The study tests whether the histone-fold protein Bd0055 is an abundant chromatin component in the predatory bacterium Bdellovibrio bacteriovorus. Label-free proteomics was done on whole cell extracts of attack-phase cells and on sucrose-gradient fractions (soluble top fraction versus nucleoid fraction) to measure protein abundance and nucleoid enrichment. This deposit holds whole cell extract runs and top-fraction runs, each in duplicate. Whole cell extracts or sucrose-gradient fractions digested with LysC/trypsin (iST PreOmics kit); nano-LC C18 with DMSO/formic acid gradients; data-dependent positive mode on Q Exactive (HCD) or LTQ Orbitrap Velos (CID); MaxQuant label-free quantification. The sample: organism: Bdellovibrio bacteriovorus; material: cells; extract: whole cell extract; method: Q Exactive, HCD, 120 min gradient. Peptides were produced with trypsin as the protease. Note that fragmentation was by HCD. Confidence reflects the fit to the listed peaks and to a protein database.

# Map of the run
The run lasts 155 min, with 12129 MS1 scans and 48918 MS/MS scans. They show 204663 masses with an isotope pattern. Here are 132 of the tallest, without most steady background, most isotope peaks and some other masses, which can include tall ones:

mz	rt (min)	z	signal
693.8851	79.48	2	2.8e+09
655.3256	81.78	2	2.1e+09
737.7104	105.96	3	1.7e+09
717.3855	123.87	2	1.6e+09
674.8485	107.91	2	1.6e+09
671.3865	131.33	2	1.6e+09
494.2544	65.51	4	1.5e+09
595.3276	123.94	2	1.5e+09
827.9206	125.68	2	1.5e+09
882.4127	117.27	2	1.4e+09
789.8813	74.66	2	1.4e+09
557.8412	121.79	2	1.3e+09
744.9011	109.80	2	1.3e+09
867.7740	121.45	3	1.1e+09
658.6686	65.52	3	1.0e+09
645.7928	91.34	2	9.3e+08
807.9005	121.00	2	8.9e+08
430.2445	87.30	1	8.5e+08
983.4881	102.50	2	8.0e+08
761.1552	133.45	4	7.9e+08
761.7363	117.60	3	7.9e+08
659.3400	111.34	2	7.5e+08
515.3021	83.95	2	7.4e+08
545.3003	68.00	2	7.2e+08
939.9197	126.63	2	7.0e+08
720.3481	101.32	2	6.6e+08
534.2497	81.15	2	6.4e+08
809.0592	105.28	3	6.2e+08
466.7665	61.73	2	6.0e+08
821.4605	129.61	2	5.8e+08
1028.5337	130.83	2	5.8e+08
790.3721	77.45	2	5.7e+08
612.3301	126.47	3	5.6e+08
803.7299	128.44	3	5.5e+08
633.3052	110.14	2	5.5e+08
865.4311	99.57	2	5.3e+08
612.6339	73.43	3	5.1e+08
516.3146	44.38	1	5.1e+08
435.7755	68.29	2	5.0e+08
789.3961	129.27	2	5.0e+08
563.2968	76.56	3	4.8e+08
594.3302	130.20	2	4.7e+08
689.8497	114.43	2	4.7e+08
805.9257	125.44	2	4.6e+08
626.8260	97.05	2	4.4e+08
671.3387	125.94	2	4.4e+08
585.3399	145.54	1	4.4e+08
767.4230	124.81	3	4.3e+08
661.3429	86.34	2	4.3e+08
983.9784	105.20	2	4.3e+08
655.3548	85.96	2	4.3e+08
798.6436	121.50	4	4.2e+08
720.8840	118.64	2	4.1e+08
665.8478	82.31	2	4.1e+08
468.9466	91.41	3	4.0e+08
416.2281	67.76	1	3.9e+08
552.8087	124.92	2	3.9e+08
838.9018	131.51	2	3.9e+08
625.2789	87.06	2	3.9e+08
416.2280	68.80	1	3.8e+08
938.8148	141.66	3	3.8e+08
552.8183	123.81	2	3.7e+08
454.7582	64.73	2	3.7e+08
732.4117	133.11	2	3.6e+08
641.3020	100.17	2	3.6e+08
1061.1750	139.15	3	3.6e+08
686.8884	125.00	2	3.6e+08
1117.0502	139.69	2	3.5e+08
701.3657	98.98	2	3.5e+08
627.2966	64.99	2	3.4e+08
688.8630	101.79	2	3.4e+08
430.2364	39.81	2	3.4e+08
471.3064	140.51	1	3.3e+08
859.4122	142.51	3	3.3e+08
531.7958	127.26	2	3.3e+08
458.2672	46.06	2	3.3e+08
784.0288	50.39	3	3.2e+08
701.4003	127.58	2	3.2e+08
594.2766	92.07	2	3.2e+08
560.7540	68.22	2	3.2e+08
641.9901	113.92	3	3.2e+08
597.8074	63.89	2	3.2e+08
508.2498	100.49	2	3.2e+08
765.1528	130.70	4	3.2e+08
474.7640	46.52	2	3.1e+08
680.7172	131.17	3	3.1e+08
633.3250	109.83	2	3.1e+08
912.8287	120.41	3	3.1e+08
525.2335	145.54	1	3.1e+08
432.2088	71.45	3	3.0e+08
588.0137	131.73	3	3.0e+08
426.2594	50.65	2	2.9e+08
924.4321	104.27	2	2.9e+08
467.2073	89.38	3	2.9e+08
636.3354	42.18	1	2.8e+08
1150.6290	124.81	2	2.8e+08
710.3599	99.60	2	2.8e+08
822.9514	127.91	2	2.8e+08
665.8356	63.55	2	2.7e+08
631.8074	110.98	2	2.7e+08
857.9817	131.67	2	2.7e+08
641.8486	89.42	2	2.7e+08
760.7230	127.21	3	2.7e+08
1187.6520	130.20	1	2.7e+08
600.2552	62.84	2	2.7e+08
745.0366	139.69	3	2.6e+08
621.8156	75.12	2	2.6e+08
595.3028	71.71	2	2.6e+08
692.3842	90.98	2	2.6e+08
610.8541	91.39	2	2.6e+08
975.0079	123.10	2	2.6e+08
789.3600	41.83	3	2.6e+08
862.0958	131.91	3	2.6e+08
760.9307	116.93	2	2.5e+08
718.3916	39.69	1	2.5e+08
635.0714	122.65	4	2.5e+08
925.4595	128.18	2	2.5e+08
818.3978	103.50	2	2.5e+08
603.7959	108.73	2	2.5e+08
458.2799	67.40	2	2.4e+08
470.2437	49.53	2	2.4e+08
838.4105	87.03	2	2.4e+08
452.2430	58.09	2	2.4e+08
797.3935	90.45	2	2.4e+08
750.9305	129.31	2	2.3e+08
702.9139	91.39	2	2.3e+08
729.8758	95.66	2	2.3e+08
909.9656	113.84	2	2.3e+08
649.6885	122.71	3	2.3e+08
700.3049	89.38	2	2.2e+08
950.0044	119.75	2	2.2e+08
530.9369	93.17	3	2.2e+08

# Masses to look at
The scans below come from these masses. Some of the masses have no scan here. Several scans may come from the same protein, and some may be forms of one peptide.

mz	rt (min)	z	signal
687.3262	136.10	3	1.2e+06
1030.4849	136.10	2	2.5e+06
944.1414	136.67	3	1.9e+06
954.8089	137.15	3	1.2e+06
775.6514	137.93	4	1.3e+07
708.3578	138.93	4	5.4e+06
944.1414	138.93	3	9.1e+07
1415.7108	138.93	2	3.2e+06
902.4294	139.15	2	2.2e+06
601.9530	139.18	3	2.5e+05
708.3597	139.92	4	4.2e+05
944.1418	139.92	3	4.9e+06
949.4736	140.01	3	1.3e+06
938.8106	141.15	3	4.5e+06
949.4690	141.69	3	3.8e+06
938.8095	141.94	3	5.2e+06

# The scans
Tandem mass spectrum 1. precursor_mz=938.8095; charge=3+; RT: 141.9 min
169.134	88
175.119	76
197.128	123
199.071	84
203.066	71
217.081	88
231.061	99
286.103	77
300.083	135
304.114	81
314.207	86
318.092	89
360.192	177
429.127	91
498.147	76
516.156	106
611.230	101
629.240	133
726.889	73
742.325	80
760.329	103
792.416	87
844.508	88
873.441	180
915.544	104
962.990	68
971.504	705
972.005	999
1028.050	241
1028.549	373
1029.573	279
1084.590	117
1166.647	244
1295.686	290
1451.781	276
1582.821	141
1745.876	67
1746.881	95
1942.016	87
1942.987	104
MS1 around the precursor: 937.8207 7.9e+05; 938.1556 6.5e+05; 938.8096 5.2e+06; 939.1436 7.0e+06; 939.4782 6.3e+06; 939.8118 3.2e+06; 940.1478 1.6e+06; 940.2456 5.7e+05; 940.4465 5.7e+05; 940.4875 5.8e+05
Likeliest peptide: DDSESLLLPVYMGVEHNAASWLVLR (99%)
Ion assignments: y17++ 13C (972.01) | y17++ (971.50) | y18++ 13C (1028.55) | y11 (1295.69) | y9 (1029.57) | y13 (1451.78) | y10 (1166.65) | y18++ (1028.05) | y15++ (873.44) | int PVY (360.19) | y14 (1582.82) | b3-H2O (300.08) | b6-H2O (629.24) | int PV (197.13) | y19++ (1084.59) | b5-H2O (516.16) | y8 (915.54) | b7 (760.33) | b2 (231.06) | y15 13C (1746.88) | b4-H2O (429.13) | b3 (318.09) | int PV-CO (169.13) | int SE (217.08) | y7 (844.51) | y17 (1942.02) | int SLL (314.21) | int SE-H2O (199.07) | int SES (304.11) | b7-H2O (742.33) | int SES-H2O (286.10) | y1 (175.12) | a2 (203.07) | y17-NH3++ (962.99) | y15 (1745.88)

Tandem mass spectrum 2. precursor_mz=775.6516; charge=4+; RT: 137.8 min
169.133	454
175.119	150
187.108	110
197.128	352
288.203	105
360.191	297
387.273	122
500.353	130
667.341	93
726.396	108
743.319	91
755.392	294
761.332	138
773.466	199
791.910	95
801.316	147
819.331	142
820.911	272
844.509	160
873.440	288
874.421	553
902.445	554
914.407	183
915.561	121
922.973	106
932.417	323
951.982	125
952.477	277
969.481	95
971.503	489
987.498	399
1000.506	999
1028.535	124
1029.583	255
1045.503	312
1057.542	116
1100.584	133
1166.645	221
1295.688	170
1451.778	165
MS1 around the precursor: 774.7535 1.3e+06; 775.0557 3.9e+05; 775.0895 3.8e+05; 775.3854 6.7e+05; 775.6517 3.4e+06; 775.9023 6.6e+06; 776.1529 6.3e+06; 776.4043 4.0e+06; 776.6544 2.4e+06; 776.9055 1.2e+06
Likeliest peptide: not identified

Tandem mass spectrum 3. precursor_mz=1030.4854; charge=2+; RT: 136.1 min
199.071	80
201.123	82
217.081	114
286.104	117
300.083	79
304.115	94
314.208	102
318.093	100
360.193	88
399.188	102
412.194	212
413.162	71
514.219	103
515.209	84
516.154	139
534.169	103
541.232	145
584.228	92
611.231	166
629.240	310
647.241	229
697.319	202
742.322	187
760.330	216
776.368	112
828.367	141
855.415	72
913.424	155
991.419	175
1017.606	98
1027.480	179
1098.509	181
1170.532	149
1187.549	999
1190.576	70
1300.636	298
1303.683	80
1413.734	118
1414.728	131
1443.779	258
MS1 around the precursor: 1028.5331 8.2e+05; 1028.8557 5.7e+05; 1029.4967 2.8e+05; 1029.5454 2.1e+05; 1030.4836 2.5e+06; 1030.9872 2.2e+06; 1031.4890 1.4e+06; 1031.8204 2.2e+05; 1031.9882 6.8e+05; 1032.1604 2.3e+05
Relative to scan 1, this peptide measures about 754.45 Da lighter. Shared peaks include that scan's b3 and b7. Moved by the same mass: scan 1's y10 to 412.19 (y4 here), y11 to 541.23 (y5 here), y13 to 697.32 (y7 here), y14 to 828.37 (y8 here), y15 to 991.42 (y9 here).
Likeliest peptide: DDSESLLLPVYMGVEHNAA (99%)
Ion assignments: y11 (1187.55) | b6-H2O (629.24) | y12 (1300.64) | b6 (647.24) | b7 (760.33) | y4 (412.19) | y7 (697.32) | b7-H2O (742.32) | y9 (991.42) | y11-NH3 (1170.53) | y5 (541.23) | y8 (828.37) | b5-H2O (516.15) | y13 13C (1414.73) | y13 (1413.73) | int SES-H2O (286.10) | int SE (217.08) | b5 (534.17) | int SLL (314.21) | b3 (318.09) | int SES (304.12) | int PVY (360.19) | int SL (201.12) | int SE-H2O (199.07) | b3-H2O (300.08) | b8-H2O (855.42)

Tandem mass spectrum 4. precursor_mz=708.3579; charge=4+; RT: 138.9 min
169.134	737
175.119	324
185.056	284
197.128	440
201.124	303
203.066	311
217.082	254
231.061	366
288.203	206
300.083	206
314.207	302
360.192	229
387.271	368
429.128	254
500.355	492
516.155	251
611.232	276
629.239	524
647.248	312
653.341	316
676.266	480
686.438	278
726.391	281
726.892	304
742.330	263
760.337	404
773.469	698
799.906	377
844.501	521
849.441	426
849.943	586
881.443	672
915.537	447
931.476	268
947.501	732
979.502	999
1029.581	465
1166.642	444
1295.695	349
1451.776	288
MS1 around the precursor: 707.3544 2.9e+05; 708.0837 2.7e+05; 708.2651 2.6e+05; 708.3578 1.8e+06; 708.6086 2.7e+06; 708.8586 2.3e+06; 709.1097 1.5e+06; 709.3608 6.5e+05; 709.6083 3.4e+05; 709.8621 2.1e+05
Against scan 1, the neutral mass is about 16.00 Da heavier. Recurring here: that scan's b7, y1, y7, y8, y9, y10, y11 and y13. Moved by the same mass, divided by the ion's charge: that scan's y15++ to 881.44, y17++ to 979.50.
Likeliest peptide: DDSESLLLPVYM(+15.99)GVEHNAASWLVLR (99%)
Ion assignments: y17++ (979.50) | int PV-CO (169.13) | y17-CH4SO++ (947.50) | y6 (773.47) | y15++ (881.44) | y15-CH4SO++ 13C (849.94) | b6-H2O (629.24) | y7 (844.50) | y4 (500.36) | y9 (1029.58) | y8 (915.54) | y10 (1166.64) | int PV (197.13) | y15-CH4SO++ (849.44) | b7 (760.34) | y14++ (799.91) | y3 (387.27) | b2 (231.06) | y11 (1295.70) | y1 (175.12) | y17+++ (653.34) | b6 (647.25) | a2 (203.07) | y13++ 13C (726.89) | int SL (201.12) | int SLL (314.21) | y13 (1451.78) | y13++ (726.39) | y5 (686.44) | b7-H2O (742.33) | int SE (217.08) | b4-H2O (429.13) | b5-H2O (516.16) | int PVY (360.19) | y2 (288.20) | b3-H2O (300.08)

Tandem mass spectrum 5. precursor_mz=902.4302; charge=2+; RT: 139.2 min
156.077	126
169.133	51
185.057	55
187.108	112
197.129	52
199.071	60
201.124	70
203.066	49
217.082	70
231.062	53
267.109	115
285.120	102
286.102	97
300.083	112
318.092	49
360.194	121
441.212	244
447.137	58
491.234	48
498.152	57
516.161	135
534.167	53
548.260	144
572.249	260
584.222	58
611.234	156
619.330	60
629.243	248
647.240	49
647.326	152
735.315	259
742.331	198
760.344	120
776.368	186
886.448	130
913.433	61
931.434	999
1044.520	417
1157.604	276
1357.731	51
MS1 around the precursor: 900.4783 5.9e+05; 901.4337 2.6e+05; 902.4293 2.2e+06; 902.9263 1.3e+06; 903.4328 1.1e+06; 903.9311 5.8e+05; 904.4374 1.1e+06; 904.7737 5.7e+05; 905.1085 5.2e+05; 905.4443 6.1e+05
Relative to scan 3, the neutral mass is about 256.11 Da lighter. The peaks in common include that scan's b3, b5 and b7. Moved by the same mass: that scan's y5 to 285.12 (y2 here), y7 to 441.21 (y4 here), y8 to 572.25 (y5 here), y9 to 735.32 (y6 here), y11 to 931.43 (y8 here).
Likeliest peptide: DDSESLLLPVYMGVEH (99%)
Ion assignments: y8 (931.43) | y9 (1044.52) | y10 (1157.60) | y5 (572.25) | y6 (735.32) | b6-H2O (629.24) | y4 (441.21) | b7-H2O (742.33) | int PVYMGV (647.33) | b5-H2O (516.16) | y1 (156.08) | int PVY (360.19) | b7 (760.34) | y2-H2O (267.11) | b3-H2O (300.08) | y2 (285.12) | int SE (217.08) | int SL (201.12) | y8-H2O (913.43) | int SE-H2O (199.07) | b4 (447.14) | b2 (231.06) | b5 (534.17) | int PV (197.13) | y12 (1357.73) | int PV-CO (169.13) | b3 (318.09) | a2 (203.07) | int PVYM (491.23)

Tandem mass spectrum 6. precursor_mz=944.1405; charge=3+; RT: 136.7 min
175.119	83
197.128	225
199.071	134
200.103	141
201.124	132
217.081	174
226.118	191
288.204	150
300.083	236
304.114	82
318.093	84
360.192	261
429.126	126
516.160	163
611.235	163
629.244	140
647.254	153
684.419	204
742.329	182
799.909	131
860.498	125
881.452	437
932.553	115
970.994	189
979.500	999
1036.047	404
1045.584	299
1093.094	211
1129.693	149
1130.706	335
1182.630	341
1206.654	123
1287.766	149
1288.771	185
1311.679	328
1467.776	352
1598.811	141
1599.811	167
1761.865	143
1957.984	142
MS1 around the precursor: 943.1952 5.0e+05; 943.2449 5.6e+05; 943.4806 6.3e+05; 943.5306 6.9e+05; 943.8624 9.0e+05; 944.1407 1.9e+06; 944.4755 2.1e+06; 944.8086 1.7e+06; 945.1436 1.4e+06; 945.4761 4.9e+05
Same neutral mass as scan 4, at another charge, but 2 min earlier. A modification may sit on another residue here, which would move the fragments between the two sites. The peaks in common include scan 4's b6, y1, y2, y14++, y15++ and y17++.
Likeliest peptide: DDSESLLLPVYMGVEHNAASW(+15.99)LVLR (99%)
Ion assignments: y17++ (979.50) | y15++ (881.45) | y18++ (1036.05) | y13 (1467.78) | y10 (1182.63) | y11 (1311.68) | y9 (1045.58) | int PVY (360.19) | b3-H2O (300.08) | int PV (197.13) | y17-NH3++ (970.99) | b7-H2O (742.33) | int SE (217.08) | y14 13C (1599.81) | b5-H2O (516.16) | b6 (647.25) | y2 (288.20) | y15 (1761.87) | y17 (1957.98) | y14 (1598.81) | b6-H2O (629.24) | int SE-H2O (199.07) | int SL (201.12) | y14++ (799.91) | b4-H2O (429.13) | y7 (860.50) | b3 (318.09) | y1 (175.12) | int SES (304.11)

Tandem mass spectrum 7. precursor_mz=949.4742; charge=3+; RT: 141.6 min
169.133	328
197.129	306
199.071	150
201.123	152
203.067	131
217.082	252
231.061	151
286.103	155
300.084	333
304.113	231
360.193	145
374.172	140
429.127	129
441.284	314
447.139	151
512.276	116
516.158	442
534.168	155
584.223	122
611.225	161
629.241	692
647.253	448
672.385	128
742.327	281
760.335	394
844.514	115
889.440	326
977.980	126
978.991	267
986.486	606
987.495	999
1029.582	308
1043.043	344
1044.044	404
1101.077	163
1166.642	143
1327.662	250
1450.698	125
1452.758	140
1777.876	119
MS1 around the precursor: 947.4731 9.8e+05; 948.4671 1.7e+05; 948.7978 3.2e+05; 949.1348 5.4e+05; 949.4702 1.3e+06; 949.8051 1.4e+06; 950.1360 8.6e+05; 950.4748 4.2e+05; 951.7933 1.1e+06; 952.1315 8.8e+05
Likeliest peptide: DDSESLLLPVYM(+31.99)GVEHNAASWLVLR (35%)
Ion assignments: y17++ (987.50) | b6-H2O (629.24) | b6 (647.25) | b5-H2O (516.16) | y18++ (1044.04) | b7 (760.34) | b3-H2O (300.08) | int PV-CO (169.13) | y15++ (889.44) | y9 (1029.58) | int PV (197.13) | b7-H2O (742.33) | y17-NH3++ (978.99) | int SE (217.08) | b24-H2O++ (1327.66) | int SES (304.11) | b5 (534.17) | int SES-H2O (286.10) | int SL (201.12) | b2 (231.06) | b4 (447.14) | int SE-H2O (199.07) | int PVY (360.19) | y10 (1166.64) | a2 (203.07) | b4-H2O (429.13) | y15 (1777.88) | y7 (844.51)

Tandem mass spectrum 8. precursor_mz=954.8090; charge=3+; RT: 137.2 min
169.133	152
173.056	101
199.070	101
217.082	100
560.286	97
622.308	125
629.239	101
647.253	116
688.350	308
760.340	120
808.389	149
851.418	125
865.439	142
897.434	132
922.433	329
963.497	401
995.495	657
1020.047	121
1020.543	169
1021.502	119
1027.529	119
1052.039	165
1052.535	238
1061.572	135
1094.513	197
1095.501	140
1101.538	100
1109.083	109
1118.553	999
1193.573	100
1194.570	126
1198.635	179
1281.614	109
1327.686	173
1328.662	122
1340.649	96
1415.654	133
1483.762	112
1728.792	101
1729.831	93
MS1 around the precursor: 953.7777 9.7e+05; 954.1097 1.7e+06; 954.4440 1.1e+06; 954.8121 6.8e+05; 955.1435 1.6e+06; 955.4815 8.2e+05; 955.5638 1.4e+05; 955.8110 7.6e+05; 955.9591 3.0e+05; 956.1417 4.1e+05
Likeliest peptide: DDSESLLLPVYM(+15.99)GVEHNAASW(+31.99)LVLR (35%)
Ion assignments: y17++ (995.50) | y17-CH4SO++ (963.50) | y18++ 13C (1052.54) | y10 (1198.64) | y11 (1327.69) | y18++ (1052.04) | y15-CH4SO++ (865.44) | y9 (1061.57) | y15++ (897.43) | b7 (760.34) | b6 (647.25) | y13 (1483.76) | b6-H2O (629.24)

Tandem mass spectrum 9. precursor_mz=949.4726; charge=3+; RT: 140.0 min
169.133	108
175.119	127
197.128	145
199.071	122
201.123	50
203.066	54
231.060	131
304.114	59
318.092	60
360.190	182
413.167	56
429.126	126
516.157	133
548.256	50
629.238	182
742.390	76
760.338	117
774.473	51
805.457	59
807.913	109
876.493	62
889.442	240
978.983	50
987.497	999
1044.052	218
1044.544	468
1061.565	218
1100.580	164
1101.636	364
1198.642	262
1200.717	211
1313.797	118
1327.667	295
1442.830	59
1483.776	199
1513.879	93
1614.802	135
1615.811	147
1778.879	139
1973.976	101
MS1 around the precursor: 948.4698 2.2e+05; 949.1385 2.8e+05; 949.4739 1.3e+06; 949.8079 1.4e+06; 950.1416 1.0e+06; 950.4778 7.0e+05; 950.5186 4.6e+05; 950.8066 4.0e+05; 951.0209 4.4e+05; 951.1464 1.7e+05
Relative to scan 1, the neutral mass is about 31.99 Da heavier. Shared peaks include scan 1's b2, b3, b7 and y1. Moved by the same mass: scan 1's y7 to 876.49, y9 to 1061.57, y10 to 1198.64, y11 to 1327.67, y13 to 1483.78.
Likeliest peptide: DDSESLLLPVYMGVEHNAASW(+31.99)LVLR (85%)
Ion assignments: y17++ (987.50) | y9-NH3 (1044.54) | y11 (1327.67) | y10 (1198.64) | y15++ (889.44) | y18++ (1044.05) | y9 (1061.57) | y13 (1483.78) | int PVY (360.19) | b6-H2O (629.24) | y19++ (1100.58) | y14 13C (1615.81) | int PV (197.13) | y14 (1614.80) | b5-H2O (516.16) | b2 (231.06) | y1 (175.12) | b4-H2O (429.13) | b7 (760.34) | y14++ (807.91) | int PV-CO (169.13) | y17 (1973.98) | y13++ (742.39) | y7 (876.49) | b3 (318.09) | y6 (805.46) | int SES (304.11) | a2 (203.07) | y17-NH3++ (978.98) | int PVYMG (548.26) | int SL (201.12)

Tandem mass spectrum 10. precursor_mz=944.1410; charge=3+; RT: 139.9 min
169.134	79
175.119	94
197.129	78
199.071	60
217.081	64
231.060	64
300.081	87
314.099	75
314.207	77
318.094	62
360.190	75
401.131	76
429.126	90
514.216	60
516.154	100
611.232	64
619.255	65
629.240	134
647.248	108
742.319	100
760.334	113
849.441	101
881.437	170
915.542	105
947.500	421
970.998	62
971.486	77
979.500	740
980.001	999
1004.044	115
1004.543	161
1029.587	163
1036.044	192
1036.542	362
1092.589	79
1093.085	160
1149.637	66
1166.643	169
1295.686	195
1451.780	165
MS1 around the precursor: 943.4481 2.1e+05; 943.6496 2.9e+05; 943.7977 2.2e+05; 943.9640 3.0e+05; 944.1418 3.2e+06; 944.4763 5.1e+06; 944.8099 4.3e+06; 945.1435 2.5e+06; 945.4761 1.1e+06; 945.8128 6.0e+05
Same neutral mass as scan 4, at another charge. Recurring here: scan 4's y1, y8, y9, y10, y11, y13, y15++ and y17++.
Likeliest peptide: DDSESLLLPVYM(+15.99)GVEHNAASWLVLR (99%)
Ion assignments: y17++ 13C (980.00) | y17++ (979.50) | y17-CH4SO++ (947.50) | y18++ 13C (1036.54) | y11 (1295.69) | y18++ (1036.04) | y15++ (881.44) | y10 (1166.64) | y13 (1451.78) | y9 (1029.59) | y18-CH4SO++ 13C (1004.54) | y19++ 13C (1093.09) | b6-H2O (629.24) | y18-CH4SO++ (1004.04) | b7 (760.33) | b6 (647.25) | y8 (915.54) | y15-CH4SO++ (849.44) | b5-H2O (516.15) | b7-H2O (742.32) | y1 (175.12) | b4-H2O (429.13) | b3-H2O (300.08) | int PV-CO (169.13) | y19++ (1092.59) | int PV (197.13) | int SLL (314.21) | int PVY (360.19) | a6 (619.26) | int SE (217.08) | b2 (231.06) | b3 (318.09) | y17-NH3++ (971.00) | int SE-H2O (199.07)

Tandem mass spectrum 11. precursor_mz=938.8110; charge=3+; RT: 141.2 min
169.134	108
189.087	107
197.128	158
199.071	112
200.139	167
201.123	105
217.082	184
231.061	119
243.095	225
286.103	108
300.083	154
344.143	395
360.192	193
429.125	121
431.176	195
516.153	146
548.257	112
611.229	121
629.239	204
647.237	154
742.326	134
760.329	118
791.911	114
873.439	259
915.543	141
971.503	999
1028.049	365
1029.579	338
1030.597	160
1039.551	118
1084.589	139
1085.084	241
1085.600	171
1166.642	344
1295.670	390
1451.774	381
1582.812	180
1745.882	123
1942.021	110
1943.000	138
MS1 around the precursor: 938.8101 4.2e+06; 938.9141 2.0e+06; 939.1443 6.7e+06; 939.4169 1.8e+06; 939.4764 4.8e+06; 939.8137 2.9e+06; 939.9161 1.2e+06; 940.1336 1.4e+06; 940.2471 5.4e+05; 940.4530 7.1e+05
Same precursor as scan 1. Shared peaks include that scan's y13, y14, y15, y15++, y17, y17++, y18++ and y19++.
Likeliest peptide: DDSESLLLPVYMGVEHNAASWLVLR (90%)
Ion assignments: y17++ (971.50) | y11 (1295.67) | y13 (1451.77) | y18++ (1028.05) | y10 (1166.64) | y9 (1029.58) | y15++ (873.44) | y19++ 13C (1085.08) | b6-H2O (629.24) | int PVY (360.19) | int SE (217.08) | y14 (1582.81) | int PV (197.13) | b3-H2O (300.08) | b5-H2O (516.15) | y8 (915.54) | y19++ (1084.59) | b7-H2O (742.33) | y15 (1745.88) | b4-H2O (429.13) | b2 (231.06) | b7 (760.33) | y14++ (791.91) | int PVYMG (548.26) | int SE-H2O (199.07) | y17 (1942.02) | int PV-CO (169.13) | int SE-CO (189.09) | int SL (201.12)

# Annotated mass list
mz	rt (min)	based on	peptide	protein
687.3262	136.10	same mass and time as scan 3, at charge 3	DDSESLLLPVYMGVEHNAA	Major outer membrane protein (Q6MQN4)
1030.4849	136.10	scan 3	DDSESLLLPVYMGVEHNAA	Major outer membrane protein (Q6MQN4)
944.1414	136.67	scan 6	DDSESLLLPVYMGVEHNAASW(+15.99)LVLR	Major outer membrane protein (Q6MQN4)
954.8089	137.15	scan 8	DDSESLLLPVYM(+15.99)GVEHNAASW(+31.99)LVLR (only a guess)	Major outer membrane protein (Q6MQN4), if the peptide is right
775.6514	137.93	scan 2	no label	-
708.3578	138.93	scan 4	DDSESLLLPVYM(+15.99)GVEHNAASWLVLR	Major outer membrane protein (Q6MQN4)
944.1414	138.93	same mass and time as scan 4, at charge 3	DDSESLLLPVYM(+15.99)GVEHNAASWLVLR	Major outer membrane protein (Q6MQN4)
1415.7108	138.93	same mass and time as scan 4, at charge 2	DDSESLLLPVYM(+15.99)GVEHNAASWLVLR	Major outer membrane protein (Q6MQN4)
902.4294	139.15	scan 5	DDSESLLLPVYMGVEH	Major outer membrane protein (Q6MQN4)
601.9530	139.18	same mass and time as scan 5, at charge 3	DDSESLLLPVYMGVEH	Major outer membrane protein (Q6MQN4)
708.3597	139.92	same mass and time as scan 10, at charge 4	DDSESLLLPVYM(+15.99)GVEHNAASWLVLR	Major outer membrane protein (Q6MQN4)
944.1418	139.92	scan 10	DDSESLLLPVYM(+15.99)GVEHNAASWLVLR	Major outer membrane protein (Q6MQN4)
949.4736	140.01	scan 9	DDSESLLLPVYMGVEHNAASW(+31.99)LVLR	Major outer membrane protein (Q6MQN4)
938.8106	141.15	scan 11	DDSESLLLPVYMGVEHNAASWLVLR	Major outer membrane protein (Q6MQN4)
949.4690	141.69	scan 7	DDSESLLLPVYM(+31.99)GVEHNAASWLVLR (only a guess)	Major outer membrane protein (Q6MQN4), if the peptide is right
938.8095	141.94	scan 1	DDSESLLLPVYMGVEHNAASWLVLR	Major outer membrane protein (Q6MQN4)

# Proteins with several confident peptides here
- Scans 1, 3, 4, 5, 6, 9, 10 and 11: 3 peptides of Major outer membrane protein (Bd0427, Q6MQN4). These scans cover residues 261-285 of its 353 residues. Scans 7 and 8 may belong here too.